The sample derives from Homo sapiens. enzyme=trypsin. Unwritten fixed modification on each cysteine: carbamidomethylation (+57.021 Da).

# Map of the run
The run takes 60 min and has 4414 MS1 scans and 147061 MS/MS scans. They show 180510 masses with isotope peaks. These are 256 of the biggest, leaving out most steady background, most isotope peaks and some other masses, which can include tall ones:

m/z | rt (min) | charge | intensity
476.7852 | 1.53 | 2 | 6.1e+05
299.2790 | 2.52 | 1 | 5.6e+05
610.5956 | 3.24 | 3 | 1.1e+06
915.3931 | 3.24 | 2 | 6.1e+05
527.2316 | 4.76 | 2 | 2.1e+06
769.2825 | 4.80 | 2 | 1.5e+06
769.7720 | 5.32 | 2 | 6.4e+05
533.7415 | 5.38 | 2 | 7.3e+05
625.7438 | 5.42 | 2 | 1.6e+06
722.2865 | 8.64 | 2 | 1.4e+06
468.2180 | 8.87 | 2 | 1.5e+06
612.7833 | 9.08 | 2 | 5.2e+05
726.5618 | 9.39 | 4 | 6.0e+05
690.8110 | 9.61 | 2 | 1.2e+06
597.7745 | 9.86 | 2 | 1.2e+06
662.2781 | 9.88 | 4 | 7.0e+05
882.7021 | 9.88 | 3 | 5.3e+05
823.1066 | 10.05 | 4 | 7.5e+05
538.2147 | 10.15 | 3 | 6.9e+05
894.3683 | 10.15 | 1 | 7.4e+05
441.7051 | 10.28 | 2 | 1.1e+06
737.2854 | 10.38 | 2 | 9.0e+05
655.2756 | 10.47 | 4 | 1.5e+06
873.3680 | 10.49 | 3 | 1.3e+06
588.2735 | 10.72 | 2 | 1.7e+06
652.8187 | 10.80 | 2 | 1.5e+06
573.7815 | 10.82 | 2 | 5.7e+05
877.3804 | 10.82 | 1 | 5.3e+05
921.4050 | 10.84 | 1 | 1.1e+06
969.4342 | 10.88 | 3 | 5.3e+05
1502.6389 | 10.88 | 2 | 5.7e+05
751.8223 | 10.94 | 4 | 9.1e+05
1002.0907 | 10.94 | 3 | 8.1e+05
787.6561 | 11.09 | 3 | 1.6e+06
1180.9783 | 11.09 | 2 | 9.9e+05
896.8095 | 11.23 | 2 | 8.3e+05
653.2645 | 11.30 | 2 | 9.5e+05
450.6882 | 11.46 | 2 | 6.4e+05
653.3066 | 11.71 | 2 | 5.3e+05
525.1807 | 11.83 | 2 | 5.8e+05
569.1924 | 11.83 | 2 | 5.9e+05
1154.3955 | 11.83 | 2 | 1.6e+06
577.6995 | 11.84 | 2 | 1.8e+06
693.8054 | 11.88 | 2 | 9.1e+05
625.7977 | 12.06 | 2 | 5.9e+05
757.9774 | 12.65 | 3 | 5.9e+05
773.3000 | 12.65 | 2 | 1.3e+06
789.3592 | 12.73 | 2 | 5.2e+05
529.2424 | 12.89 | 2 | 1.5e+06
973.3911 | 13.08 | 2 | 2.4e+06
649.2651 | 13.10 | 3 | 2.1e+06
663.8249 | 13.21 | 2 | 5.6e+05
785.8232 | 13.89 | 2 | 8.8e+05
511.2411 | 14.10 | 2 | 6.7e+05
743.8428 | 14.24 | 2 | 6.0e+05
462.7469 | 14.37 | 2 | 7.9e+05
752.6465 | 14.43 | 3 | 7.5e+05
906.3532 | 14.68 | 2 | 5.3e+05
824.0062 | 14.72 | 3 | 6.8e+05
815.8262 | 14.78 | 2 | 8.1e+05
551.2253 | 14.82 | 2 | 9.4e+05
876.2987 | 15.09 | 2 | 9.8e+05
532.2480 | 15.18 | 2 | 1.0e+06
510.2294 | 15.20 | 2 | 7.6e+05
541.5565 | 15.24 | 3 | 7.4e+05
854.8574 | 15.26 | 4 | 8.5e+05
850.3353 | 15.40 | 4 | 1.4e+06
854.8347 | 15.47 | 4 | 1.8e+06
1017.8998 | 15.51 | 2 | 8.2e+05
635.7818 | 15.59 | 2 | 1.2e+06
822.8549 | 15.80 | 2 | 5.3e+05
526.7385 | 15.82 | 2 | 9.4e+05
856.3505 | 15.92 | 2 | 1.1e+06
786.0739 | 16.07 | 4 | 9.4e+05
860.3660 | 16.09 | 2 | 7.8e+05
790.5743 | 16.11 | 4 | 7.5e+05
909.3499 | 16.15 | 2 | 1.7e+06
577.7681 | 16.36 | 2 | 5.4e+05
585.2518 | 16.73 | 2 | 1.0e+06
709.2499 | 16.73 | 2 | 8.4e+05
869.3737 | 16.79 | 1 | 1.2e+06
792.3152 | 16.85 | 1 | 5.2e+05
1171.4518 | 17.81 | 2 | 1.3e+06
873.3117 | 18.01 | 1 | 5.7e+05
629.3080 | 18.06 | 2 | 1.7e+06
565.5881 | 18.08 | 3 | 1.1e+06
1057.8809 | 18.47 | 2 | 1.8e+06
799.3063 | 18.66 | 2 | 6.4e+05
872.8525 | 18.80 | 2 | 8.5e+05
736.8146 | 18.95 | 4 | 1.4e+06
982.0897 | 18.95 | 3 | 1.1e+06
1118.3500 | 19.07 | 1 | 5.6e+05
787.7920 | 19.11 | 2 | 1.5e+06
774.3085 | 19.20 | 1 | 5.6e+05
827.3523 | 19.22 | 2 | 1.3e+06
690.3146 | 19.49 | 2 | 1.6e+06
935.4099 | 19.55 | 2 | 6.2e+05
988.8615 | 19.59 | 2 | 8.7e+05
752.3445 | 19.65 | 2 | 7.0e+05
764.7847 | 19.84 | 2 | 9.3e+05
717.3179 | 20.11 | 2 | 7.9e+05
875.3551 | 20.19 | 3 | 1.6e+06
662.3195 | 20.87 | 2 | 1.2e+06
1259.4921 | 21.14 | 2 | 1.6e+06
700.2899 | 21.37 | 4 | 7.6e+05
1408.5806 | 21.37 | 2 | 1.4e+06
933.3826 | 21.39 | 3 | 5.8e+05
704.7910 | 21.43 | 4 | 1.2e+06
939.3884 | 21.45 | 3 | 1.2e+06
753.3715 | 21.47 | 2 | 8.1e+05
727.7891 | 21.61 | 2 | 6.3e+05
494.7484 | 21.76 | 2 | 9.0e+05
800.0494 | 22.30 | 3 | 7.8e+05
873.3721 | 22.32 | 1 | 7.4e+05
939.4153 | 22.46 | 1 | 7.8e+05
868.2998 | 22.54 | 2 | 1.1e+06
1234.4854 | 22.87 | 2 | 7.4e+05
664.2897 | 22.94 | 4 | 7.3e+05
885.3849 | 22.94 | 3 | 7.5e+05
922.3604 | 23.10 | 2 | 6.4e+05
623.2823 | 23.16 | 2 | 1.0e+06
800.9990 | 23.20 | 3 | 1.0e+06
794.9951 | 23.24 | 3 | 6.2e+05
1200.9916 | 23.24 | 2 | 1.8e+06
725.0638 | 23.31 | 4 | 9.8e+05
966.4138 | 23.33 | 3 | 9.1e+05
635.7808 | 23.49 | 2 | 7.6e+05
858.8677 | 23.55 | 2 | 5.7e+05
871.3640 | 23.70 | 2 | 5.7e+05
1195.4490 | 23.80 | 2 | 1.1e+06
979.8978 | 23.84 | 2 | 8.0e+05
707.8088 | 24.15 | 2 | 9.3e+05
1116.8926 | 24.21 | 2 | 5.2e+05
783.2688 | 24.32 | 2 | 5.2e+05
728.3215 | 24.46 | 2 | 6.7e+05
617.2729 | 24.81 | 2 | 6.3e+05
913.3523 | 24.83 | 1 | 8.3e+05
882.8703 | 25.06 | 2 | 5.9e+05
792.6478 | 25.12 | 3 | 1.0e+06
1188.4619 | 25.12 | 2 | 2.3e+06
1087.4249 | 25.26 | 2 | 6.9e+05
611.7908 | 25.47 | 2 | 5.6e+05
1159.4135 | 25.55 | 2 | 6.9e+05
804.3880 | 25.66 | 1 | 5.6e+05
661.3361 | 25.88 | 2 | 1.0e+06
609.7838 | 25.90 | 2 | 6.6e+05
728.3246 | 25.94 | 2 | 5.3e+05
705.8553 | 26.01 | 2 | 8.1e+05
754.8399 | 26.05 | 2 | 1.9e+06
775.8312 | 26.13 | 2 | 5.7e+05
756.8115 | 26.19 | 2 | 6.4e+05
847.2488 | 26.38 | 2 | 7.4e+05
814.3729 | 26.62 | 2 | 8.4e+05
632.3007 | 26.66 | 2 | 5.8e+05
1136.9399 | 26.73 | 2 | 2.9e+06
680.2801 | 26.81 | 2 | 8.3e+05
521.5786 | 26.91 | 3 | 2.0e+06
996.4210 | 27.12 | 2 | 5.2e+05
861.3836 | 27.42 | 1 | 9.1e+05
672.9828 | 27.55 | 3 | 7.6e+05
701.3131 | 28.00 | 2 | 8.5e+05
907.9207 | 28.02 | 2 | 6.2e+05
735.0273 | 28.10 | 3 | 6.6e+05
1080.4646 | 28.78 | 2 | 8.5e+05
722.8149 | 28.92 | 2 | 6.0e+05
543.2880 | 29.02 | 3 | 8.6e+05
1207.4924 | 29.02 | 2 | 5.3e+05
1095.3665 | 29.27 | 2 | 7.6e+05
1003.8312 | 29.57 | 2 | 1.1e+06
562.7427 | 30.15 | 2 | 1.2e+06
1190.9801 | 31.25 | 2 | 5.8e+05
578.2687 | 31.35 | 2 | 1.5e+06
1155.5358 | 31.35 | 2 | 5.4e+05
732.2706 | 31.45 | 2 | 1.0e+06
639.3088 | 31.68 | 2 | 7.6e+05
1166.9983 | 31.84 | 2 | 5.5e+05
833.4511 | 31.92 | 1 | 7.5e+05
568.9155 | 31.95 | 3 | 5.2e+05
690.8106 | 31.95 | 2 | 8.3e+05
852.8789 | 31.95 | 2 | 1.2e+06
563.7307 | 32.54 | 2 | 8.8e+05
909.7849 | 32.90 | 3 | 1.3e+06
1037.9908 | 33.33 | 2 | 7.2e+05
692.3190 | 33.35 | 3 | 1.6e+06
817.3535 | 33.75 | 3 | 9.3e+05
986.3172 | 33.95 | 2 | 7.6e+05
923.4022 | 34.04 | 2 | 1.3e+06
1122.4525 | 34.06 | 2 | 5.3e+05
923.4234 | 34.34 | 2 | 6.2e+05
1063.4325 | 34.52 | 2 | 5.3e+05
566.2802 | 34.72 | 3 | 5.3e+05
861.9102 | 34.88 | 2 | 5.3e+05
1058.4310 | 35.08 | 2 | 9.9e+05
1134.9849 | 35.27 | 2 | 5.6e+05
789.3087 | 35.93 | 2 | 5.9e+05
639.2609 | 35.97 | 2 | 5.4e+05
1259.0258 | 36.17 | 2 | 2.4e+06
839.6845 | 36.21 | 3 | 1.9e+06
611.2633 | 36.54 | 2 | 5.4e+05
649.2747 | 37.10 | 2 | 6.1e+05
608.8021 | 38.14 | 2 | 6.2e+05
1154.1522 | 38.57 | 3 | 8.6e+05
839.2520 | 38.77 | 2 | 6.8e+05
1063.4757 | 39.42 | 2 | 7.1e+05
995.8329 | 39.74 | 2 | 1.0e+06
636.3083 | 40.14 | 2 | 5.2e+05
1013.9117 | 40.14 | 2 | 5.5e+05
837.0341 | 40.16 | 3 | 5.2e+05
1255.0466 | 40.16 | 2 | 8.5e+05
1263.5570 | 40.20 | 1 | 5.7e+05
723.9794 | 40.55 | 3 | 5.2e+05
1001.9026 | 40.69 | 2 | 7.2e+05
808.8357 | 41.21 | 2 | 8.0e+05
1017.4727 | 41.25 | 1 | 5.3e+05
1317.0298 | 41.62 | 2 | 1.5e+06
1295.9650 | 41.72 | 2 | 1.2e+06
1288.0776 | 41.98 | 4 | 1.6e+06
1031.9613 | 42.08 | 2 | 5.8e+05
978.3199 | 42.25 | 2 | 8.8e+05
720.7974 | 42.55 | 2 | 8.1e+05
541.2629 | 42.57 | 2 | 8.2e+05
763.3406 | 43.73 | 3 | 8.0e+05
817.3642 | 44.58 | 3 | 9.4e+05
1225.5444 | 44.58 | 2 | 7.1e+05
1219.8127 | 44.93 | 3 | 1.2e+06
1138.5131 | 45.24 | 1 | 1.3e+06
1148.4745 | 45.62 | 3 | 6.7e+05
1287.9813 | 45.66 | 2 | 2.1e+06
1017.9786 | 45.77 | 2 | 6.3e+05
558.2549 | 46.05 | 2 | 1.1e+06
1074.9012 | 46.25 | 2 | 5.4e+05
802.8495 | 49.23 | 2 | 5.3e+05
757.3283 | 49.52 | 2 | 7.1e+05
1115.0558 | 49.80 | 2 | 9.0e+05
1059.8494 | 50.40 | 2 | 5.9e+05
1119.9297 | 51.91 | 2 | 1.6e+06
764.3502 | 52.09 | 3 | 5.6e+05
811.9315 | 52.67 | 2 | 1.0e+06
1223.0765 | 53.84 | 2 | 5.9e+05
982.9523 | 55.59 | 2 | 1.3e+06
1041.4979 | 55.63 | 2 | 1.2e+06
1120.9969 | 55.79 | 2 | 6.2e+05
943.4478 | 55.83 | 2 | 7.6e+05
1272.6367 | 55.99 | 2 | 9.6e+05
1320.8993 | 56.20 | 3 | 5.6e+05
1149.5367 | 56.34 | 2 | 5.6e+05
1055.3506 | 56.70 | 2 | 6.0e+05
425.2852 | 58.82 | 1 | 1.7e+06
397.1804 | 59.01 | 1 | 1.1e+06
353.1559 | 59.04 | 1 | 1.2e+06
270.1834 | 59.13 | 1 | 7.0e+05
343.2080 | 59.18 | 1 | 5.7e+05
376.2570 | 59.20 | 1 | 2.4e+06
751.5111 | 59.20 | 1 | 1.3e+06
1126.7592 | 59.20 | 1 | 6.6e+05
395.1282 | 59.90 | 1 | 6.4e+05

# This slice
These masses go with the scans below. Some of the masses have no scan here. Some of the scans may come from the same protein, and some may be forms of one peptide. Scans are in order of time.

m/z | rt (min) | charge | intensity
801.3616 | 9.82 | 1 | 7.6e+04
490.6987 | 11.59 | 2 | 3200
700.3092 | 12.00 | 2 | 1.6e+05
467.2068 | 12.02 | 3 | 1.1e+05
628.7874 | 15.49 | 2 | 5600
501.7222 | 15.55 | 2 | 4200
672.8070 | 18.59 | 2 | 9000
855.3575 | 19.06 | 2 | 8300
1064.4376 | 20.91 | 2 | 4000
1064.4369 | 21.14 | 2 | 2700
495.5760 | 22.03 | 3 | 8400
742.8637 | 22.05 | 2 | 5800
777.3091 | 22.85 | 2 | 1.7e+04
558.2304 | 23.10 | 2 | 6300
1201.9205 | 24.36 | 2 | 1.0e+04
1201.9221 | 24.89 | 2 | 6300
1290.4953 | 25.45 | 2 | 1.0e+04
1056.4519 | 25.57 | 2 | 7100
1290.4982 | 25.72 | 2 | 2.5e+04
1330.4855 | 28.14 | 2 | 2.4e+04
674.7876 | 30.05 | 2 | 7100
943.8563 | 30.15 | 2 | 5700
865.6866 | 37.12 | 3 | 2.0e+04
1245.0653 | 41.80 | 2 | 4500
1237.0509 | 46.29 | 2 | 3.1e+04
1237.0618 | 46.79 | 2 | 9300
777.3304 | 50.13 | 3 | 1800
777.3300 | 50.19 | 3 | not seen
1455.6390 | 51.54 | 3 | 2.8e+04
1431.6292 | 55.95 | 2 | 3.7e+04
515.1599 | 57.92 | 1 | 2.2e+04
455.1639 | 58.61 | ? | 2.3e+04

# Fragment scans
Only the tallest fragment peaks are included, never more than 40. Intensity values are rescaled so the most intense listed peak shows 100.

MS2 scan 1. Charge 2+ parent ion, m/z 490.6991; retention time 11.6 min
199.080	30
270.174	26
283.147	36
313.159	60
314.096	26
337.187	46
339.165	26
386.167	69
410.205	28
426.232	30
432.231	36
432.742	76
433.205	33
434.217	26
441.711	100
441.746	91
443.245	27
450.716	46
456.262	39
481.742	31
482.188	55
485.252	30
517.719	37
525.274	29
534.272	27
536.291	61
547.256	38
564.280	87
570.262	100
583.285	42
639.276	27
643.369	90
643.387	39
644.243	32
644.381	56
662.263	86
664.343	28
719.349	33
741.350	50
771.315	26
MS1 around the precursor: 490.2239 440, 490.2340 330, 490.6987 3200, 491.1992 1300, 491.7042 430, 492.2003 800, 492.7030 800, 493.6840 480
Best candidate: RSS(+79.97)PPGHY [65%]; RS(+79.97)SPPGHY [10%]; something else [25%]
Fragment ions (top candidate): y5 at 570.262; b6 at 662.263; y6-H3PO4 at 639.276; b3-H3PO4 at 313.159; b6-H3PO4 at 564.280; b6-H2O at 644.243; precursor-H3PO4++ at 441.711; precursor-NH3++ at 482.188

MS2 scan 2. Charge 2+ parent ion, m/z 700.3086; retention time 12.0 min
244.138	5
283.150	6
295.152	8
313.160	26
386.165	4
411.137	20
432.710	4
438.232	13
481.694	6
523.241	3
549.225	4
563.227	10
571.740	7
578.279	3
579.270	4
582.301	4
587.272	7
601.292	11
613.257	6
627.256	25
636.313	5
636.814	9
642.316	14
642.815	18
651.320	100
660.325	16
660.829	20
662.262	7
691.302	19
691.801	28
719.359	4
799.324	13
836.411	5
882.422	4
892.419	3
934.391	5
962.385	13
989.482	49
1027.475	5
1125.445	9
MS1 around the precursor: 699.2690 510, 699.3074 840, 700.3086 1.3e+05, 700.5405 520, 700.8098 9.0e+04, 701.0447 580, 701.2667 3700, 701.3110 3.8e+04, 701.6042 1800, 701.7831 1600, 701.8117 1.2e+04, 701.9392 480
Best candidate: RSS(+79.97)PPGHYYQK [98%]
Fragment ions: y3 at 438.232; y4 at 601.292; y7 at 892.419; y8 at 989.482; b2 at 244.138; b3 at 411.137; b6 at 662.262; b7 at 799.324; b8 at 962.385; b8++ at 481.694; b9 at 1125.445; b9++ at 563.227; b10++ at 627.256; y10-H2O++ at 613.257; b3-H3PO4 at 313.160; b8-H3PO4++ at 432.710; b9-H3PO4 at 1027.475; a8 at 934.391; precursor-H3PO4++ at 651.320; precursor-H2O++ at 691.302; precursor-NH3++ at 691.801

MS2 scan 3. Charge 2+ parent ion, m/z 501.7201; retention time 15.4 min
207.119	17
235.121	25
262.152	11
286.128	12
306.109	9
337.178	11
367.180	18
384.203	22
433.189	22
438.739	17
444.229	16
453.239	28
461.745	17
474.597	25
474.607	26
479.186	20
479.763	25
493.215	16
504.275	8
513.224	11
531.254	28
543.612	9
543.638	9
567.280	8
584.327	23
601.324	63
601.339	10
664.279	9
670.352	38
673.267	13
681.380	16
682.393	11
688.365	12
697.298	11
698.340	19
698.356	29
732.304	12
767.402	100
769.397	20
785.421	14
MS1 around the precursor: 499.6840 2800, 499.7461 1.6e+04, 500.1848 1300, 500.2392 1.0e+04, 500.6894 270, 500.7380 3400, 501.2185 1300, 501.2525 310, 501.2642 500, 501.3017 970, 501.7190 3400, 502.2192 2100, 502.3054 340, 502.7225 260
Best candidate: HPS(+79.97)PELSR [99%]
Fragment ions: y2 at 262.152; y4 at 504.275; y5 at 601.324; y7++ at 433.189; b2 at 235.121; y6-H3PO4 at 670.352; y7-H3PO4 at 767.402; y7-H3PO4++ at 384.203; a2 at 207.119; precursor-NH3++ at 493.215

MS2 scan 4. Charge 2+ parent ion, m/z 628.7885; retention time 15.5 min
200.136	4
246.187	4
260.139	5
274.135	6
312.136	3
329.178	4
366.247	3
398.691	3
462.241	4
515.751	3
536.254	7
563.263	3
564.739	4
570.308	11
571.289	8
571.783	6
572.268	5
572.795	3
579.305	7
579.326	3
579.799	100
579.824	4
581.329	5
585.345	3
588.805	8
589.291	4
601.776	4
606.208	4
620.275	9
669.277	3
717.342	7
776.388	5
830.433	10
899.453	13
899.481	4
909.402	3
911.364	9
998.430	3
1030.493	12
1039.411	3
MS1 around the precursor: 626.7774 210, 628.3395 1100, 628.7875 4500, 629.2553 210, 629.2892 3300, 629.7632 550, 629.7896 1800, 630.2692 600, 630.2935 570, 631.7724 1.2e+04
Best candidate: KMS(+79.97)LQQDQAK [99%]
Fragment ions: y5 at 589.291; y6 at 717.342; y7 at 830.433; y9++ at 564.739; b2 at 260.139; b7 at 911.364; b8 at 1039.411; y2-H2O at 200.136; y3-NH3 at 329.178; y5-NH3 at 572.268; y8-H3PO4 at 899.453; y9-H3PO4 at 1030.493; y9-H3PO4++ at 515.751; b5-H3PO4 at 570.308; precursor-H3PO4++ at 579.799; precursor-NH3++ at 620.275

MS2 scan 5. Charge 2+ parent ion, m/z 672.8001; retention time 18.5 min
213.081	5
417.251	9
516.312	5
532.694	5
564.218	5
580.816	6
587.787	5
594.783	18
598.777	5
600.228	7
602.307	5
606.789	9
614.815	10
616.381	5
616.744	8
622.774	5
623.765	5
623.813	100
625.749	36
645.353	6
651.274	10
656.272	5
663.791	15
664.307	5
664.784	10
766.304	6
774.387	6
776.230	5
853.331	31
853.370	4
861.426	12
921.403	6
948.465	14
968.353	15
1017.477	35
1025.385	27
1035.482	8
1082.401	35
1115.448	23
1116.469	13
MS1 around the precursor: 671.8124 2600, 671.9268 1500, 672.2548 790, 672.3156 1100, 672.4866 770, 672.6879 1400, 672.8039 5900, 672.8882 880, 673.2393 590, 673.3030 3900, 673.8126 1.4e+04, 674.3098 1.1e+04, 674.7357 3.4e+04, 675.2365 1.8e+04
Best candidate: TKS(+79.97)SSEEVLER [85%]; T(+79.97)KSSSEEVLER [10%]
Fragment ions (top candidate): y3 at 417.251; y4 at 516.312; y5 at 645.353; y6 at 774.387; y7 at 861.426; y8 at 948.465; y9 at 1115.448; y9-H3PO4 at 1017.477; precursor-H3PO4++ at 623.813; precursor-H2O++ at 663.791

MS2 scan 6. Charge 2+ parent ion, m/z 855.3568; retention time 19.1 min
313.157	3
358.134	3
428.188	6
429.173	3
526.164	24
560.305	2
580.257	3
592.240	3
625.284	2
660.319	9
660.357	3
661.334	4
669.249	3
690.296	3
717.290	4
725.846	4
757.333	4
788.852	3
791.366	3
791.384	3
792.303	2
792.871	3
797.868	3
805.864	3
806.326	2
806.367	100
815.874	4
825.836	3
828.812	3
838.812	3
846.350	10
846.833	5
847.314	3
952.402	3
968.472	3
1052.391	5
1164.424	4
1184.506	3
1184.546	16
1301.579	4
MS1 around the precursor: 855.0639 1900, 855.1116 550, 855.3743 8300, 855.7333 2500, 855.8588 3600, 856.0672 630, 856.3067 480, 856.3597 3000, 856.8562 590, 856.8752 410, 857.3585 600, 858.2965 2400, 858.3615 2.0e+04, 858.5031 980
Best candidate: RS(+79.97)SDPSPAGDNEIER [50%]; RSS(+79.97)DPSPAGDNEIER [35%]
Fragment ions (top candidate): y5 at 660.319; y11 at 1184.546; b4 at 526.164; b11 at 1164.424; y6-H2O at 757.333; b3-H3PO4 at 313.157; b4-H3PO4 at 428.188; b10-H3PO4 at 952.402; precursor-H3PO4++ at 806.367; precursor-H2O++ at 846.350; precursor-NH3++ at 846.833; AGDN internal at 358.134

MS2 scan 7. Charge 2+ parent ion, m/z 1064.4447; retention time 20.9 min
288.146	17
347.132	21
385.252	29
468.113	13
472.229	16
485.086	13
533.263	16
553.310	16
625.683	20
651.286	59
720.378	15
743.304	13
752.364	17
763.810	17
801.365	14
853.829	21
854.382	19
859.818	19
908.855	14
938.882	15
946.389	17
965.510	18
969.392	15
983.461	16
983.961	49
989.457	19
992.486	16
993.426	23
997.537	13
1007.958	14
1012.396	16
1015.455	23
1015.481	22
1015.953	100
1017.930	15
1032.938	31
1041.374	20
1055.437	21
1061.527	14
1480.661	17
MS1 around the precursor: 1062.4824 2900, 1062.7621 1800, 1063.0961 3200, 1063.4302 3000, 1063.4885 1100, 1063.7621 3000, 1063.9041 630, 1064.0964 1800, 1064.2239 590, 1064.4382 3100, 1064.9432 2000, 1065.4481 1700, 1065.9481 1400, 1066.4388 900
Best candidate: HVSTSSDEGS(+79.97)PSASTPM(+15.99)INK [30%]; HVSTSS(+79.97)DEGSPSASTPM(+15.99)INK [10%]; HVSTS(+79.97)SDEGSPSASTPM(+15.99)INK [10%]; HVS(+79.97)TSSDEGSPSASTPM(+15.99)INK [5%]; something else [45%]
Fragment ions (top candidate): y10 at 1061.527; y18++ at 946.389; y10-CH4SO at 997.537; b10-H3PO4 at 969.392; precursor-H3PO4++ at 1015.455; precursor-H2O++ at 1055.437

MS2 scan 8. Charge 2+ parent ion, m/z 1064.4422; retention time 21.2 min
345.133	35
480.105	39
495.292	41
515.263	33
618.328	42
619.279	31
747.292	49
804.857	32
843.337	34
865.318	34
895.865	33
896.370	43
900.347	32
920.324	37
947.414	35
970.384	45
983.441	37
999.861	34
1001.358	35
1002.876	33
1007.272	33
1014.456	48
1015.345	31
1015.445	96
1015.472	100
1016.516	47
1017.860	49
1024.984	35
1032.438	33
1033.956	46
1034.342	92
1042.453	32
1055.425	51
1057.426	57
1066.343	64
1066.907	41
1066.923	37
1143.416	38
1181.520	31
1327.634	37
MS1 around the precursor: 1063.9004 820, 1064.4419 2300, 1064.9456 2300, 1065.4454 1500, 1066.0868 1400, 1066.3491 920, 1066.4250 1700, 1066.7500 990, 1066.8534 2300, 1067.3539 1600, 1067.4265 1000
Best candidate: HVSTSSDEGS(+79.97)PSASTPM(+15.99)INK [25%]; HVSTSSDEGSPSAST(+79.97)PM(+15.99)INK [15%]; HVSTSSDEGSPSAS(+79.97)TPM(+15.99)INK [5%]; HVSTSSDEGSPS(+79.97)ASTPM(+15.99)INK [5%]; something else [50%]
Fragment ions (top candidate): y5 at 618.328; b8 at 843.337; precursor-H3PO4++ at 1015.472; precursor-H2O++ at 1055.425

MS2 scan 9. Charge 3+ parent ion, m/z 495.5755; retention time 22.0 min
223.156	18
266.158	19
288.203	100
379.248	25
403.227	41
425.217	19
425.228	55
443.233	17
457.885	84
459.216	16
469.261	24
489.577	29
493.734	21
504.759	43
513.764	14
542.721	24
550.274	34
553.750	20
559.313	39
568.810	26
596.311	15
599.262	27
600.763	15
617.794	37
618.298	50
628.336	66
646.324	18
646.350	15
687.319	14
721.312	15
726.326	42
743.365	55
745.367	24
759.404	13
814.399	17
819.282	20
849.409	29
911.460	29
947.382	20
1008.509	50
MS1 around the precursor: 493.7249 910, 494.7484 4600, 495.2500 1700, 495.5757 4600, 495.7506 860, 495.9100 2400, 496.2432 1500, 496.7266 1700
Best candidate: LHKPPADS(+79.97)GVDLR [99%]
Fragment ions: y2 at 288.203; y3 at 403.227; y5 at 559.313; y6 at 726.326; y10++ at 553.750; y11++ at 617.794; y12+++ at 457.885; b3 at 379.248; b7 at 759.404; b11++ at 599.262; y6-H3PO4 at 628.336; y7-H3PO4 at 743.365; y8-H3PO4 at 814.399; y9-H3PO4 at 911.460; y10-H3PO4 at 1008.509; y10-H3PO4++ at 504.759; y11-H3PO4++ at 568.810; b9-H3PO4++ at 443.233; b11-H3PO4++ at 550.274; a2 at 223.156; precursor-H2O+++ at 489.577; y11++ 13C at 618.298

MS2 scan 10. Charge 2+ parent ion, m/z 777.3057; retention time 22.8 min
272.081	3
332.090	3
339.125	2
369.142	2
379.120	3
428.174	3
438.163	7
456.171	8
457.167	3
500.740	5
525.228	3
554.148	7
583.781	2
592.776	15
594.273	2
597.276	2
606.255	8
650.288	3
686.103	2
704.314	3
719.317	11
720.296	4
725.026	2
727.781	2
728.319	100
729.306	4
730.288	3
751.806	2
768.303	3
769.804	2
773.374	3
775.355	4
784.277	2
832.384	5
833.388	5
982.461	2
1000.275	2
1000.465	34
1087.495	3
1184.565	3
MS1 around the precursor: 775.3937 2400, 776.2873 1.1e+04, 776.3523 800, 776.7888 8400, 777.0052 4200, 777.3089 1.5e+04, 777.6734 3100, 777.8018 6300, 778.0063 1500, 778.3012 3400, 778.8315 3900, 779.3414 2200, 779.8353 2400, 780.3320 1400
Best candidate: SS(+79.97)DPSPAGDNEIER [50%]; S(+79.97)SDPSPAGDNEIER [40%]
Fragment ions (top candidate): y6 at 775.355; y7 at 832.384; y9 at 1000.465; y9++ at 500.740; y10 at 1087.495; y11 at 1184.565; y11++ at 592.776; y12++ at 650.288; b5 at 554.148; y9-H2O at 982.461; y11-H2O++ at 583.781; b4-H3PO4 at 369.142; b5-H3PO4 at 456.171; precursor-H3PO4++ at 728.319; precursor-H2O++ at 768.303; PSPAGD internal at 525.228

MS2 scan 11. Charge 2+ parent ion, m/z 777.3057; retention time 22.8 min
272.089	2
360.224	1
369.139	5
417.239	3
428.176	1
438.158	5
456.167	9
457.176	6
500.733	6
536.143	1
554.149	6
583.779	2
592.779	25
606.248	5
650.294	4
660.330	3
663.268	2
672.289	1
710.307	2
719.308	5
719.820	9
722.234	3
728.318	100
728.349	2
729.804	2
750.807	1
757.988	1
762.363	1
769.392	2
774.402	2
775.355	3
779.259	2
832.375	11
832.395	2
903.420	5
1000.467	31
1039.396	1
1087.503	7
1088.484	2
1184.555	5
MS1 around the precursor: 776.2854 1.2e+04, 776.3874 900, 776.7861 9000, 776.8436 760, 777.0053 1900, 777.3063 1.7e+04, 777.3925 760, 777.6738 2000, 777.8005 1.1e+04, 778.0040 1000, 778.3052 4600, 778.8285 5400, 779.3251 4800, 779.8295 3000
Best candidate: SS(+79.97)DPSPAGDNEIER [55%]; S(+79.97)SDPSPAGDNEIER [45%]
Fragment ions (top candidate): y3 at 417.239; y5 at 660.330; y6 at 775.355; y7 at 832.375; y8 at 903.420; y9 at 1000.467; y9++ at 500.733; y10 at 1087.503; y11 at 1184.555; y11++ at 592.779; y12++ at 650.294; b5 at 554.149; b7 at 722.234; b8 at 779.259; y11-H2O++ at 583.779; b3-H3PO4 at 272.089; b4-H3PO4 at 369.139; b5-H3PO4 at 456.167; b5-H2O at 536.143; b11-H3PO4 at 1039.396; precursor-H3PO4++ at 728.318

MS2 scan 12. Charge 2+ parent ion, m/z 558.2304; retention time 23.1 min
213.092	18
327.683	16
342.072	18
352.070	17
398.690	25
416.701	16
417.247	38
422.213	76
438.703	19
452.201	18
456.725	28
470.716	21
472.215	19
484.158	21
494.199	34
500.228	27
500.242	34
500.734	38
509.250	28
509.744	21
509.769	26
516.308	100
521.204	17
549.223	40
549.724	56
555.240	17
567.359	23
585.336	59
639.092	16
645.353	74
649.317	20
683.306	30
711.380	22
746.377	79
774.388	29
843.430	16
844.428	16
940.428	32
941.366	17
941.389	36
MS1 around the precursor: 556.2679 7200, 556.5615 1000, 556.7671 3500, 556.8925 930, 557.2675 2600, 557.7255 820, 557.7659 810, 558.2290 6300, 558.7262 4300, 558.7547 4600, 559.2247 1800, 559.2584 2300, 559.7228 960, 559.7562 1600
Compared with scan 5, the neutral mass is about 229.14 Da lighter. Recurring here: scan 5's y3, y4, y5 and y6.
Best candidate: SSS(+79.97)EEVLER [98%]
Fragment ions: y3 at 417.247; y4 at 516.308; y5 at 645.353; y6 at 774.388; y7 at 941.389; b3 at 342.072; b8 at 941.366; y7-H3PO4 at 843.430; y7-H3PO4++ at 422.213; precursor-H3PO4++ at 509.250; precursor-H2O++ at 549.223; precursor-NH3++ at 549.724; y7-H3PO4 13C at 844.428

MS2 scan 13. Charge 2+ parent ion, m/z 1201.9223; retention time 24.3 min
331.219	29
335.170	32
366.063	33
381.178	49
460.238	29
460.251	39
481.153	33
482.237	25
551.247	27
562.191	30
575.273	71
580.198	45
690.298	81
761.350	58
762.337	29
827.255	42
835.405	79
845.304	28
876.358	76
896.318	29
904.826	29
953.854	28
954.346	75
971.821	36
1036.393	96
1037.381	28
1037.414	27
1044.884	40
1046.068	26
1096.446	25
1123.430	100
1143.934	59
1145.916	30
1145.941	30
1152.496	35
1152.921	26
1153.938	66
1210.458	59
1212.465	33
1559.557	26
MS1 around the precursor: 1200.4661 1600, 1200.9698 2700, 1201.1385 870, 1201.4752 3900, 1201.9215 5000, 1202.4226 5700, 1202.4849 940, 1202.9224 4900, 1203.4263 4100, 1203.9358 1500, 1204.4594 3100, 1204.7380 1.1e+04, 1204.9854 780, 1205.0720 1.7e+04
Best candidate: ESS(+79.97)ITSCCSTSSCDADDEGVR [35%]; ESSITSCCS(+79.97)TSSCDADDEGVR [20%]; ES(+79.97)SITSCCSTSSCDADDEGVR [10%]; ESSIT(+79.97)SCCSTSSCDADDEGVR [10%]; something else [25%]
Fragment ions (top candidate): y4 at 460.251; y5 at 575.273; y6 at 690.298; y7 at 761.350; y8 at 876.358; y9 at 1036.393; y10 at 1123.430; y11 at 1210.458; y17++ at 953.854; y19-H3PO4++ at 1044.884; b3-H2O at 366.063; b5-H2O at 580.198; b7-H2O at 827.255; precursor-H3PO4++ at 1152.921

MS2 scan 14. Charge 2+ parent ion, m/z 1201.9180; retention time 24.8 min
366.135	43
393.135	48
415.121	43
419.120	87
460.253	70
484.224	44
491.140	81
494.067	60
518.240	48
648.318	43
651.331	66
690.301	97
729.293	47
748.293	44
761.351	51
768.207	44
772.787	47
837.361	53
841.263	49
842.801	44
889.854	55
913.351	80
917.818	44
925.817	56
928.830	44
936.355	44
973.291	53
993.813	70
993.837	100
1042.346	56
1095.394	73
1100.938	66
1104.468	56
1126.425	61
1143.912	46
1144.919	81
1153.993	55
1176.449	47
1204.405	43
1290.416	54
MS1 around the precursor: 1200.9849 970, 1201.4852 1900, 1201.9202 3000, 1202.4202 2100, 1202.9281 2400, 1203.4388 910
Best candidate: ESSITSCCSTSS(+79.97)CDADDEGVR [75%]; ESSITSCCSTS(+79.97)SCDADDEGVR [10%]
Fragment ions (top candidate): y4 at 460.253; y6 at 690.301; y7 at 761.351; y11 at 1290.416; y17++ at 993.837; b5 at 518.240; b10-H2O at 1095.394

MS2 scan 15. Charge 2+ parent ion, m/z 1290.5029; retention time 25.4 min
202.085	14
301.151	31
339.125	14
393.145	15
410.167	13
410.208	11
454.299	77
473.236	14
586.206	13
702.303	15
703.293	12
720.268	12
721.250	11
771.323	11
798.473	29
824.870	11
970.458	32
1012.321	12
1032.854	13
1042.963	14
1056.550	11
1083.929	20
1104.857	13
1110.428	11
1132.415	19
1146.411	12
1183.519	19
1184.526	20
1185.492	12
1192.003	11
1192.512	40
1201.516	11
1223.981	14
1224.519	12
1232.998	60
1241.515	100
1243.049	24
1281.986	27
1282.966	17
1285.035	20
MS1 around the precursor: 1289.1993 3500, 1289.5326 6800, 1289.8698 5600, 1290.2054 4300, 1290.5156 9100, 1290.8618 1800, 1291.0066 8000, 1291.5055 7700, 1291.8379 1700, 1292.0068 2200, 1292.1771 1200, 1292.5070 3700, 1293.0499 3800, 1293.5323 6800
Best candidate: NSVQSGES(+79.97)DS(+79.97)DEEEESKEPPIK [75%]; NSVQS(+79.97)GESDS(+79.97)DEEEESKEPPIK [10%]; something else [15%]
Fragment ions (top candidate): y4 at 454.299; y7 at 798.473; y9 at 1056.550; b2 at 202.085; b3 at 301.151; b7 at 702.303; b8-H3PO4 at 771.323; precursor-H3PO4++ at 1241.515; precursor-NH3++ at 1281.986

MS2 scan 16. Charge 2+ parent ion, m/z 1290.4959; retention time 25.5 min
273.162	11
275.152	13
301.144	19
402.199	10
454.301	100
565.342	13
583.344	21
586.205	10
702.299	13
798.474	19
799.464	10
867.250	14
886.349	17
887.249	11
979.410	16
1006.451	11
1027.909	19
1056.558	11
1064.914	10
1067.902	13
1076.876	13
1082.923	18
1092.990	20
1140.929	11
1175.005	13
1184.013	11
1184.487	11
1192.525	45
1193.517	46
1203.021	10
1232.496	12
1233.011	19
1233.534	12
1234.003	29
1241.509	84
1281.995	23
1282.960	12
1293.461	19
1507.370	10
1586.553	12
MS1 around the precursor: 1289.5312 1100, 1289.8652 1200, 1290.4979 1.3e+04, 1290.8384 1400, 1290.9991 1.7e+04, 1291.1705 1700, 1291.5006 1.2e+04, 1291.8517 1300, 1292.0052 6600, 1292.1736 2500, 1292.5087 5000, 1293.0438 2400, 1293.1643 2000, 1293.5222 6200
Best candidate: NSVQSGES(+79.97)DS(+79.97)DEEEESKEPPIK [50%]; NSVQS(+79.97)GESDS(+79.97)DEEEESKEPPIK [20%]; NS(+79.97)VQSGESDS(+79.97)DEEEESKEPPIK [10%]; something else [20%]
Fragment ions (top candidate): y4 at 454.301; y5 at 583.344; y7 at 798.474; y9 at 1056.558; b7 at 702.299; y5-H2O at 565.342; y18-NH3++ at 1067.902; y21-H3PO4++ at 1184.487; b9-H3PO4 at 886.349; precursor-H3PO4++ at 1241.509; precursor-NH3++ at 1281.995; SVQS internal at 402.199

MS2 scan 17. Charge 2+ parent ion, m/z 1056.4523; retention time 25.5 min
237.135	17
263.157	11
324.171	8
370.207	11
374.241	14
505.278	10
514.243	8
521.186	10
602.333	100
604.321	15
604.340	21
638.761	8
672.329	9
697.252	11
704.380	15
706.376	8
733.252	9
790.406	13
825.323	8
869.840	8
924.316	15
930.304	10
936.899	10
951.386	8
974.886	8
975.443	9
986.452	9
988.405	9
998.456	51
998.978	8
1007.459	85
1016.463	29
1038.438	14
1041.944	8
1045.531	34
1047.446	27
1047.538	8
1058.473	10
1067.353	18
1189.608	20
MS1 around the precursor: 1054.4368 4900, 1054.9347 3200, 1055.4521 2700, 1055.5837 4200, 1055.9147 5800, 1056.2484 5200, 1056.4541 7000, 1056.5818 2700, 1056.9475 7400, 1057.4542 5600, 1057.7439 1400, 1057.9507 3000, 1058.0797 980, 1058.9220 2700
Best candidate: HVSTSS(+79.97)DEGSPSASTPMINK [30%]; HVSTS(+79.97)SDEGSPSASTPMINK [25%]; HVST(+79.97)SSDEGSPSASTPMINK [15%]; HVS(+79.97)TSSDEGSPSASTPMINK [10%]; something else [20%]
Fragment ions (top candidate): y3 at 374.241; y4 at 505.278; y5 at 602.333; y7 at 790.406; y10 at 1045.531; y12 at 1189.608; b2 at 237.135; b3 at 324.171; b10 at 1067.353; b17++ at 869.840; b8-H3PO4 at 825.323; b19-NH3++ at 974.886; precursor-H3PO4++ at 1007.459; precursor-H2O++ at 1047.446

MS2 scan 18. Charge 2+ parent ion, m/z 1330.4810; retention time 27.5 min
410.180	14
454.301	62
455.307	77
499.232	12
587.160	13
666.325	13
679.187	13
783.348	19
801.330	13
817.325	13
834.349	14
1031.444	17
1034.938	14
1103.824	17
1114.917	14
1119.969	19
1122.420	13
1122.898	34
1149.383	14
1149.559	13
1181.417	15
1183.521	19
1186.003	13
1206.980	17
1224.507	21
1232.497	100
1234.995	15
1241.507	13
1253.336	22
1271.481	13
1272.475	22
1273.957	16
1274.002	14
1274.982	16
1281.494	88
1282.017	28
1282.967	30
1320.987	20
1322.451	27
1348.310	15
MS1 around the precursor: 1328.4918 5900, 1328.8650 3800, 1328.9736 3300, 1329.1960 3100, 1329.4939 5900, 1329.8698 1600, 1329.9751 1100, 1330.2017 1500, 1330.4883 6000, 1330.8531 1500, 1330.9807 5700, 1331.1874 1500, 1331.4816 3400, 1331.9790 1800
Best candidate: NS(+79.97)VQSGESDS(+79.97)DEEEES(+79.97)KEPPIK [15%]; NS(+79.97)VQSGES(+79.97)DSDEEEES(+79.97)KEPPIK [10%]; NS(+79.97)VQS(+79.97)GESDSDEEEES(+79.97)KEPPIK [10%]; NSVQS(+79.97)GESDS(+79.97)DEEEES(+79.97)KEPPIK [5%]; something else [60%]
Fragment ions (top candidate): y4 at 454.301; b18++ at 1103.824; precursor-H3PO4++ at 1281.494

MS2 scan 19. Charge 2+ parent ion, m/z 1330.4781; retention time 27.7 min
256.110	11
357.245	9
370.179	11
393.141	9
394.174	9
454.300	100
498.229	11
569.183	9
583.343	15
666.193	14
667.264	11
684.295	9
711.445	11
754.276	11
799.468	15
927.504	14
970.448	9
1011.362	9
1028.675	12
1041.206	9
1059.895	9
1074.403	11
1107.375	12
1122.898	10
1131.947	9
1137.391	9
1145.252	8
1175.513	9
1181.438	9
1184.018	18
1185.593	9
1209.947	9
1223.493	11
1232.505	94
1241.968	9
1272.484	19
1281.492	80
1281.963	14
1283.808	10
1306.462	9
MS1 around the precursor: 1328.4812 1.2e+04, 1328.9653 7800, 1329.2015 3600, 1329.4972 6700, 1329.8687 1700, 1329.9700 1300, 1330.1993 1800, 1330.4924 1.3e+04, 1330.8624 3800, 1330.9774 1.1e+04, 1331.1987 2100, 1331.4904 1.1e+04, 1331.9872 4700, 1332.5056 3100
Best candidate: NS(+79.97)VQSGES(+79.97)DS(+79.97)DEEEESKEPPIK [55%]; NSVQS(+79.97)GES(+79.97)DS(+79.97)DEEEESKEPPIK [25%]; something else [20%]
Fragment ions (top candidate): y3 at 357.245; y4 at 454.300; y5 at 583.343; y6 at 711.445; y8 at 927.504; y10 at 1185.593; y20-NH3++ at 1181.438; b5-H3PO4 at 498.229; b7-H3PO4 at 684.295; precursor-H3PO4++ at 1281.492

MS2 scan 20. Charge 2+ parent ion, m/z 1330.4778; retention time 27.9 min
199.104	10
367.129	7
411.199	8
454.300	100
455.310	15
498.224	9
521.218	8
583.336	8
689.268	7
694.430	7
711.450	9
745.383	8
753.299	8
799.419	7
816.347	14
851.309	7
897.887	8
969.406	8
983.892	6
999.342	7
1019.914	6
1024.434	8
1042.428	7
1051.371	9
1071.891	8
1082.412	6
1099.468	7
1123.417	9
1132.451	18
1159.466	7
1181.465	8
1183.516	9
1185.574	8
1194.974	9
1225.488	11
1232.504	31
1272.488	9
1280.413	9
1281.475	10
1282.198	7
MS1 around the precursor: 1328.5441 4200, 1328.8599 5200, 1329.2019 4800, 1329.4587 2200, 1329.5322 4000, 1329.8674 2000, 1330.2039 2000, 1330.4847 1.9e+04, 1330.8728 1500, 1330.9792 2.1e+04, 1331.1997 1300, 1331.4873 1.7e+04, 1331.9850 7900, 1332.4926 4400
Best candidate: NS(+79.97)VQSGESDS(+79.97)DEEEES(+79.97)KEPPIK [15%]; NS(+79.97)VQSGES(+79.97)DSDEEEES(+79.97)KEPPIK [15%]; NSVQS(+79.97)GESDS(+79.97)DEEEES(+79.97)KEPPIK [5%]; NSVQS(+79.97)GES(+79.97)DSDEEEES(+79.97)KEPPIK [5%]; something else [60%]
Fragment ions (top candidate): y4 at 454.300; y5 at 583.336; y6 at 711.450; y17-H3PO4++ at 983.892; y20-NH3++ at 1181.465; b4-H3PO4 at 411.199; b5-H3PO4 at 498.224; b8-H2O at 851.309; precursor-H3PO4++ at 1281.475

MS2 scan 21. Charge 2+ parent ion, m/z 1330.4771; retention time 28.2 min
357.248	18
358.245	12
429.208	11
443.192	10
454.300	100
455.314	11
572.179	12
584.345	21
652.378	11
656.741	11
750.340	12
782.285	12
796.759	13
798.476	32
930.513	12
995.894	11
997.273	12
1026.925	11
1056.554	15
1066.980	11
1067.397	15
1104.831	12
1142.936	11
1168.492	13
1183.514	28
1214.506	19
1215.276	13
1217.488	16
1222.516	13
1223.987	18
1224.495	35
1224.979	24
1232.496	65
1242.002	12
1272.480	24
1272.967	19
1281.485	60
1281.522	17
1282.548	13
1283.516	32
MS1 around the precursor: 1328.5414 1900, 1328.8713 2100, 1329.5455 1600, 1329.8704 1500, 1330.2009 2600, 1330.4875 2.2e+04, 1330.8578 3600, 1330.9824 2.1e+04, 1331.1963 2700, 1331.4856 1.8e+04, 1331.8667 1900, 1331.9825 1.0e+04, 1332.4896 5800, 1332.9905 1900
Best candidate: NSVQS(+79.97)GES(+79.97)DS(+79.97)DEEEESKEPPIK [70%]; something else [30%]
Fragment ions: y3 at 357.248; y4 at 454.300; y7 at 798.476; y9 at 1056.554; b4 at 429.208; b7 at 782.285; y18-H3PO4++ at 1067.397; y21-H3PO4++ at 1224.495; precursor-H3PO4++ at 1281.485

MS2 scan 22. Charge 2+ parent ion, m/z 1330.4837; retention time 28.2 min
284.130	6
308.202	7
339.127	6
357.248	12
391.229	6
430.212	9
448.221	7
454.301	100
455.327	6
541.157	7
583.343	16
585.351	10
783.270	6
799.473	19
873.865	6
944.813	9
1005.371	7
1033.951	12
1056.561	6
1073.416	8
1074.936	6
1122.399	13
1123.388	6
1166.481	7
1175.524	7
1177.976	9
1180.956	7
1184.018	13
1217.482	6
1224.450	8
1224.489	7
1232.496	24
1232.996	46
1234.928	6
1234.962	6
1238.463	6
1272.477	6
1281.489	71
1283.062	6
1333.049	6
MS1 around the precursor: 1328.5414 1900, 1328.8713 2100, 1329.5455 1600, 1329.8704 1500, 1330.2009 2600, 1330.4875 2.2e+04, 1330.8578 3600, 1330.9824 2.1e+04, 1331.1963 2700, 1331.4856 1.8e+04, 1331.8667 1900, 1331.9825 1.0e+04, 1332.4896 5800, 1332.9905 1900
Best candidate: NSVQS(+79.97)GES(+79.97)DS(+79.97)DEEEESKEPPIK [15%]; NS(+79.97)VQSGES(+79.97)DS(+79.97)DEEEESKEPPIK [15%]; NS(+79.97)VQS(+79.97)GESDS(+79.97)DEEEESKEPPIK [10%]; NS(+79.97)VQS(+79.97)GES(+79.97)DSDEEEESKEPPIK [10%]; something else [50%]
Fragment ions (top candidate): y3 at 357.248; y4 at 454.301; y5 at 583.343; y9 at 1056.561; y20-H3PO4++ at 1180.956; y21-H3PO4++ at 1224.489; precursor-H3PO4++ at 1281.489

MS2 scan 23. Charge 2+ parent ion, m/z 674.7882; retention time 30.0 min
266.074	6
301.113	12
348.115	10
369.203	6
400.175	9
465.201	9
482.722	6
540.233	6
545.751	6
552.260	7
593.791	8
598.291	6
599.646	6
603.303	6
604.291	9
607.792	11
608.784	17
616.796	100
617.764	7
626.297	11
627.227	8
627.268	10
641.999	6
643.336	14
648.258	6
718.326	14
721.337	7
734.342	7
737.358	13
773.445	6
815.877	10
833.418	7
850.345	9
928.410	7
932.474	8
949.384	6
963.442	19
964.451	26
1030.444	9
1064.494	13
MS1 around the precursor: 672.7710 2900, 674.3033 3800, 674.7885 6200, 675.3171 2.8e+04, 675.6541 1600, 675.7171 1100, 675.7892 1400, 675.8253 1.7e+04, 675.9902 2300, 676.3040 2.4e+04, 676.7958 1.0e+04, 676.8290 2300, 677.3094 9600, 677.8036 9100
Best candidate: NGEVVHTPETS(+79.97)V [95%]
Fragment ions: y7 at 850.345; y8 at 949.384; y11++ at 617.764; b3 at 301.113; b4 at 400.175; b7 at 737.358; b9 at 963.442; b10 at 1064.494; y9-H2O at 1030.444

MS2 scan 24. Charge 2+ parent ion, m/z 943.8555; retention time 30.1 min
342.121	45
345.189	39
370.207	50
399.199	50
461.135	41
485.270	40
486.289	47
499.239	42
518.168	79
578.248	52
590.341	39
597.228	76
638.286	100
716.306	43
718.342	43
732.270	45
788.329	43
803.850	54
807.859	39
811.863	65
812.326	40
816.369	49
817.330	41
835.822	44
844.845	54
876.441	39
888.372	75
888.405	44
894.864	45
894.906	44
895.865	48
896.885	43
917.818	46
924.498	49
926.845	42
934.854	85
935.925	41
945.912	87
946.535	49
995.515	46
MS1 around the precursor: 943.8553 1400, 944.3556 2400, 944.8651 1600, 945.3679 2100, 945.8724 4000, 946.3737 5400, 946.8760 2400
Best candidate: TNSLTDSTCDDS(+79.97)SEFK [15%]; TNSLTDSTCDDSS(+79.97)EFK [10%]; TNSLTDS(+79.97)TCDDSSEFK [10%]; TNS(+79.97)LTDSTCDDSSEFK [5%]; something else [60%]
Fragment ions (top candidate): precursor-H3PO4++ at 894.864; precursor-H2O++ at 934.854

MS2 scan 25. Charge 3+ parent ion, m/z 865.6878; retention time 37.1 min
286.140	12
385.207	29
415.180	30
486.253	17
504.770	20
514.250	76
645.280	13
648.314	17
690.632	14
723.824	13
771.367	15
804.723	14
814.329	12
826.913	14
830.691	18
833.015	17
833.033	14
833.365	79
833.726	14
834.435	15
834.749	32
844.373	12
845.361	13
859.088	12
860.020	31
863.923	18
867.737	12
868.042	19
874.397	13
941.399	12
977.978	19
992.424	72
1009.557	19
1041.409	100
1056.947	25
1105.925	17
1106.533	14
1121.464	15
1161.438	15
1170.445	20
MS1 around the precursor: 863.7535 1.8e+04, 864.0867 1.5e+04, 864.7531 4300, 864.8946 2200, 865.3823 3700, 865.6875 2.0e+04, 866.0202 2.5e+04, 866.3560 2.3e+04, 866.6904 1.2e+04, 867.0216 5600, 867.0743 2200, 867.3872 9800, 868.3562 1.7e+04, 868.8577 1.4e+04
Best candidate: VGVEEPS(+79.97)EEDQNEHHWQYFR [60%]; something else [40%]
Fragment ions: y15++ at 1041.409; y16++ at 1105.925; y17++ at 1170.445; b4 at 385.207; b5 at 514.250; y15-H3PO4++ at 992.424; y16-H3PO4++ at 1056.947; y17-H3PO4++ at 1121.464; y17-H2O++ at 1161.438; a5 at 486.253; precursor-H3PO4+++ at 833.033; precursor-NH3+++ at 860.020; GVE internal at 286.140; GVEE internal at 415.180

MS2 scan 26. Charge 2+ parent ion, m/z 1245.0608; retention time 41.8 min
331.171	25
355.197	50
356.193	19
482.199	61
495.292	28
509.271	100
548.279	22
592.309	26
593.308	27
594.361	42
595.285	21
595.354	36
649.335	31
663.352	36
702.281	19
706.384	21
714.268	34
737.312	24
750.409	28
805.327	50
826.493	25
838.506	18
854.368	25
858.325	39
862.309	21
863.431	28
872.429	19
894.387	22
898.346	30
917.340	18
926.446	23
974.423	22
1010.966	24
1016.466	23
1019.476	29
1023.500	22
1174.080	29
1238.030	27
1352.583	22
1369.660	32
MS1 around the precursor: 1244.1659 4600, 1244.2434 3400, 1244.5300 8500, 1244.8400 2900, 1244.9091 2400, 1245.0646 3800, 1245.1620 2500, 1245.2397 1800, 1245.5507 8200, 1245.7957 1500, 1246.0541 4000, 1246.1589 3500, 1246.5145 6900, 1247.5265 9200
Best candidate: IPGSPAVTAASSNTDM(+15.99)TYGGLAS(+79.97)PK [60%]; something else [40%]
Fragment ions: y4 at 482.199; y5 at 595.285; b4 at 355.197; b15 at 1369.660; y8-H2O at 854.368

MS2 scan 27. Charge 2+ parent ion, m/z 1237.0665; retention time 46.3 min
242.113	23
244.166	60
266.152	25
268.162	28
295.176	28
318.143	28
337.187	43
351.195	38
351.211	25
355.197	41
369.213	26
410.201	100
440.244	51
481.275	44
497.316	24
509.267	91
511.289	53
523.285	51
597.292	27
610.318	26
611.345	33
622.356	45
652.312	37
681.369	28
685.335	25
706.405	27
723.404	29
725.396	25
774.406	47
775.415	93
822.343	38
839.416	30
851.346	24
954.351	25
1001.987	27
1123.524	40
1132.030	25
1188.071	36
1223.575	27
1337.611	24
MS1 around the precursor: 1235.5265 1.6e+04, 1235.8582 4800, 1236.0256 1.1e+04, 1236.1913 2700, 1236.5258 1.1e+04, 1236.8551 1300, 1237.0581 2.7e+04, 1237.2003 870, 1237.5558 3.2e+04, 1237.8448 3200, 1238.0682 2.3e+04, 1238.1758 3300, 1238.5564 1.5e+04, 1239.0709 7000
Best candidate: IPGSPAVTAASSNTDMTYGGLAS(+79.97)PK [90%]
Fragment ions: y2 at 244.166; y6 at 652.312; b3 at 268.162; b4 at 355.197; b6 at 523.285; b7 at 622.356; b8 at 723.404; y5-H3PO4 at 497.316; y7-H3PO4 at 611.345; y8-H3PO4 at 774.406; b4-H2O at 337.187; precursor-H3PO4++ at 1188.071; PGS internal at 242.113; PAVT internal at 369.213; PGSPA internal at 410.201; PAVTAA internal at 511.289

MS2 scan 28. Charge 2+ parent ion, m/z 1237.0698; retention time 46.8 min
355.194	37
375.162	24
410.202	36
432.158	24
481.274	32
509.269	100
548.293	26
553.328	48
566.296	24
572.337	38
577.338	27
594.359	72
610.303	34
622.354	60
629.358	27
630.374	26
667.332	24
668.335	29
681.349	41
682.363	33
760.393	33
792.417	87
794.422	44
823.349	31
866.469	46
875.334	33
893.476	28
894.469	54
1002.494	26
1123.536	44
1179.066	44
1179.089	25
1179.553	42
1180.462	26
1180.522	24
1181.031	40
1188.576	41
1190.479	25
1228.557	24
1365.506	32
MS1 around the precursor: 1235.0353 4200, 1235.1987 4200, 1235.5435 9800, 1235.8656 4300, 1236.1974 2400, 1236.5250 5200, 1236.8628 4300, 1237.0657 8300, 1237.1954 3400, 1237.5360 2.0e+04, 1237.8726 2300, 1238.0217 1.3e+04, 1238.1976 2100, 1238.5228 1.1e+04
Best candidate: IPGSPAVTAASSNT(+79.97)DMTYGGLASPK [30%]; IPGSPAVTAAS(+79.97)SNTDMTYGGLASPK [25%]; IPGSPAVTAASS(+79.97)NTDMTYGGLASPK [15%]; IPGSPAVT(+79.97)AASSNTDMTYGGLASPK [10%]; something else [20%]
Fragment ions (top candidate): y6 at 572.337; y7 at 629.358; y8 at 792.417; y9 at 893.476; y24++ at 1180.522; b4 at 355.194; b7 at 622.354; a7 at 594.359; precursor-NH3++ at 1228.557; PGSPA internal at 410.202; PGSPAV internal at 509.269; y24++ 13C at 1181.031

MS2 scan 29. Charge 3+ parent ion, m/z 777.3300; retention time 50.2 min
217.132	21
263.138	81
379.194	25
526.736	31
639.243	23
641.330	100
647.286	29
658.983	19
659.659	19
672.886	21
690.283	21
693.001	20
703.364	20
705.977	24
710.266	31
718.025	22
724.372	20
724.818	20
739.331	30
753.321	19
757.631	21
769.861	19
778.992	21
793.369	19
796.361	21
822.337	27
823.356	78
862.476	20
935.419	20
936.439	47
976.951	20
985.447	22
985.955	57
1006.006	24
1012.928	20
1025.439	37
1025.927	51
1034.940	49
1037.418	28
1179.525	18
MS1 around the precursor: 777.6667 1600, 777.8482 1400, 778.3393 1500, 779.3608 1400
Best candidate: HEDEQALLDQNSQT(+79.97)PPPSPF [85%]; HEDEQALLDQNS(+79.97)QTPPPSPF [5%]
Fragment ions (top candidate): y2 at 263.138; y6 at 641.330; y7 at 822.337; y9 at 1037.418; b5 at 639.243; b6 at 710.266; b7 at 823.356; b8 at 936.439; b10 at 1179.525; b11++ at 647.286; y7-H3PO4 at 724.372; b14-H3PO4++ at 796.361; b18-H3PO4++ at 985.447; b18-H2O++ at 1025.439; b18-NH3++ at 1025.927; PPPS internal at 379.194

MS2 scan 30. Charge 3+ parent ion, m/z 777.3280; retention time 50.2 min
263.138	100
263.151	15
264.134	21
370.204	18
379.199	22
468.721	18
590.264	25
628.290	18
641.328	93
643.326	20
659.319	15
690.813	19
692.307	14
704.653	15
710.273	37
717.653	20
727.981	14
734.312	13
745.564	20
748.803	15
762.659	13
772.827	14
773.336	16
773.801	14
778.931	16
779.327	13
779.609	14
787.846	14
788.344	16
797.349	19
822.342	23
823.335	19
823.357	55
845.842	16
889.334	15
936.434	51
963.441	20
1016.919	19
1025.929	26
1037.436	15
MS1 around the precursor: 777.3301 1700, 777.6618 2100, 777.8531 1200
Same precursor as scan 29 and at about the same time. The peaks in common include that scan's b6, b7, b8, y2, y6, y7 and y9.
Best candidate: HEDEQALLDQNSQT(+79.97)PPPSPF [85%]; something else [15%]
Fragment ions: y2 at 263.138; y6 at 641.328; y7 at 822.342; y9 at 1037.436; b6 at 710.273; b7 at 823.357; b8 at 936.434; b8++ at 468.721; b10++ at 590.264; b12++ at 690.813; b18-NH3++ at 1025.929; PPPS internal at 379.199

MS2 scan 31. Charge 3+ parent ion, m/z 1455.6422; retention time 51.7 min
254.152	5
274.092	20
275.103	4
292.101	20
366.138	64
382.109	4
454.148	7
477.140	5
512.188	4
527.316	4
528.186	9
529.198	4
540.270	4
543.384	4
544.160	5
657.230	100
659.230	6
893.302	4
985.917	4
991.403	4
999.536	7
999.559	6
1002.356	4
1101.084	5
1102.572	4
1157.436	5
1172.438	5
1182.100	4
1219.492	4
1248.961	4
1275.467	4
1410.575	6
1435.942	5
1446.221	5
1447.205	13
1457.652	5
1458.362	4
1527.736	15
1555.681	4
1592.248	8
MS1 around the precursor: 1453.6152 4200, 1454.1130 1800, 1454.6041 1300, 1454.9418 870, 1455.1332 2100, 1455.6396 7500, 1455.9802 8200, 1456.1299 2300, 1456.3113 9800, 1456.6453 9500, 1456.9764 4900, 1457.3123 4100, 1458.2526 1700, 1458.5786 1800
Best candidate: no confident match

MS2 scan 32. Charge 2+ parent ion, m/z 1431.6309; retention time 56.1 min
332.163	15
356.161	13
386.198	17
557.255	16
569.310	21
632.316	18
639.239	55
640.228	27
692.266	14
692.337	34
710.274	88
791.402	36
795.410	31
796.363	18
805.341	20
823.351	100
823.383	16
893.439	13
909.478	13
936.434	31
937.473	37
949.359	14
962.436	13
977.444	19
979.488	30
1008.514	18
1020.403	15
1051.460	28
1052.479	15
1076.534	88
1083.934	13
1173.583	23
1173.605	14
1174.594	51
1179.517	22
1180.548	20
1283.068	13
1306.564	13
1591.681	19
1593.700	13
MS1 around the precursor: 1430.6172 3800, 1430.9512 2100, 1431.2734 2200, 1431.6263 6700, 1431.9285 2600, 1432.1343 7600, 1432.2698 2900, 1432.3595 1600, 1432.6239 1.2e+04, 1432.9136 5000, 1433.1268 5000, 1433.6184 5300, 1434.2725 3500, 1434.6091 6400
Compared with scan 29, this peptide measures about 532.28 Da heavier. Shared peaks include that scan's b5, b6, b7, b8 and b10. Moved by the same mass: that scan's y2 to 795.410 (y7 here), y6 to 1173.605 (y11 here).
Best candidate: HEDEQALLDQNSQT(+79.97)PPPSPFSVQAF [65%]; HEDEQALLDQNS(+79.97)QTPPPSPFSVQAF [25%]
Fragment ions (top candidate): y7 at 795.410; y9 at 979.488; y10 at 1076.534; y11 at 1173.605; b5 at 639.239; b6 at 710.274; b7 at 823.351; b8 at 936.434; b9 at 1051.460; b10 at 1179.517; b6-H2O at 692.266; b7-H2O at 805.341; b14-H3PO4 at 1591.681; b14-H3PO4++ at 796.363

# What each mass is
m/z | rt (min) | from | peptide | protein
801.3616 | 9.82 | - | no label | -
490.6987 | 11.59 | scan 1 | RSS(+79.97)PPGHY (uncertain) | OCIAD1, if the peptide is right
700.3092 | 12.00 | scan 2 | RSS(+79.97)PPGHYYQK | OCIAD1
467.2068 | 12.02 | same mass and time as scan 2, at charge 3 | RSS(+79.97)PPGHYYQK | OCIAD1
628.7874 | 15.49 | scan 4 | KMS(+79.97)LQQDQAK | MYCBP2
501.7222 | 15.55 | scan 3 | HPS(+79.97)PELSR | MYCBP2
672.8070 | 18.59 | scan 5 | TKS(+79.97)SSEEVLER (site uncertain) | SLC9A7
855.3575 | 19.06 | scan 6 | RS(+79.97)SDPSPAGDNEIER (site uncertain) | EYA2
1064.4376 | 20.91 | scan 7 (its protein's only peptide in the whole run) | HVSTSSDEGS(+79.97)PSASTPM(+15.99)INK (only a guess) | LRRC8D, if the peptide is right (rests on one peptide)
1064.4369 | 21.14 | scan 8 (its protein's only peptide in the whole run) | HVSTSSDEGS(+79.97)PSASTPM(+15.99)INK (only a guess) | LRRC8D, if the peptide is right (rests on one peptide)
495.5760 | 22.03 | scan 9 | LHKPPADS(+79.97)GVDLR | SLC16A3
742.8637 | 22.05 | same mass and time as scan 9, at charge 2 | LHKPPADS(+79.97)GVDLR | SLC16A3
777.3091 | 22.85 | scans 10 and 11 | SS(+79.97)DPSPAGDNEIER (site uncertain) | EYA2
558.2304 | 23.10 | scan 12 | SSS(+79.97)EEVLER | SLC9A7
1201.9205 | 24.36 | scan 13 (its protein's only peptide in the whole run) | ESS(+79.97)ITSCCSTSSCDADDEGVR (only a guess) | LCMT1, if the peptide is right (rests on one peptide)
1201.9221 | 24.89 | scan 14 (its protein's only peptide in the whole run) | ESSITSCCSTSS(+79.97)CDADDEGVR (site uncertain) | LCMT1 (rests on one peptide)
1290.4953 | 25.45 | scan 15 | NSVQSGES(+79.97)DS(+79.97)DEEEESKEPPIK (site uncertain) | MYCBP2
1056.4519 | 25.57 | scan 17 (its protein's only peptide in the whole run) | HVSTSS(+79.97)DEGSPSASTPMINK (site uncertain) | LRRC8D (rests on one peptide)
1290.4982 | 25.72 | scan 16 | NSVQSGES(+79.97)DS(+79.97)DEEEESKEPPIK (site uncertain) | MYCBP2
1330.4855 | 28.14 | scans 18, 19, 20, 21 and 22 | NSVQS(+79.97)GES(+79.97)DS(+79.97)DEEEESKEPPIK (uncertain) | MYCBP2, if the peptide is right
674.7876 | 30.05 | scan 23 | NGEVVHTPETS(+79.97)V | SLC16A3
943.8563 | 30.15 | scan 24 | TNSLTDSTCDDS(+79.97)SEFK (only a guess) | MYCBP2, if the peptide is right
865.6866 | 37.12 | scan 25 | VGVEEPS(+79.97)EEDQNEHHWQYFR (uncertain) | SLC9A7, if the peptide is right
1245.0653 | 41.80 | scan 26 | IPGSPAVTAASSNTDM(+15.99)TYGGLAS(+79.97)PK (uncertain) | MYCBP2, if the peptide is right
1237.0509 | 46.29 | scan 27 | IPGSPAVTAASSNTDMTYGGLAS(+79.97)PK | MYCBP2
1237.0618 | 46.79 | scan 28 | IPGSPAVTAASSNT(+79.97)DMTYGGLASPK (site uncertain) | MYCBP2
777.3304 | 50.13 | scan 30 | HEDEQALLDQNSQT(+79.97)PPPSPF | MYCBP2
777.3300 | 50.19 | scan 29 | HEDEQALLDQNSQT(+79.97)PPPSPF (site uncertain) | MYCBP2
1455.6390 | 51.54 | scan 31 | no label | -
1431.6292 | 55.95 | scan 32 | HEDEQALLDQNSQT(+79.97)PPPSPFSVQAF (site uncertain) | MYCBP2
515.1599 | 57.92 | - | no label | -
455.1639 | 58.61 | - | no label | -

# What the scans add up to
- Scans 3, 4, 15, 16, 27, 28, 29, 30 and 32: 6 peptides of E3 ubiquitin-protein ligase MYCBP2 (MYCBP2, O75592). These scans cover residues 174-195, 2317-2326, 2331-2355, 2670-2694 and 3517-3524 of its 4678 residues. Scans 18, 19, 20, 21, 22, 24 and 26 may belong here too.
- Scans 5 and 12: 2 peptides of Sodium/hydrogen exchanger 7 (SLC9A7, Q96T83). These scans cover residues 691-701 of its 725 residues. Scan 25 may belong here too.
- Scans 6, 10 and 11: 2 peptides of Protein phosphatase EYA2 (EYA2, O00167). These scans cover residues 255-269 of its 538 residues.
- Scans 9 and 23: 2 peptides of Monocarboxylate transporter 4 (SLC16A3, O15427). These scans cover residues 429-441 and 454-465 of its 465 residues.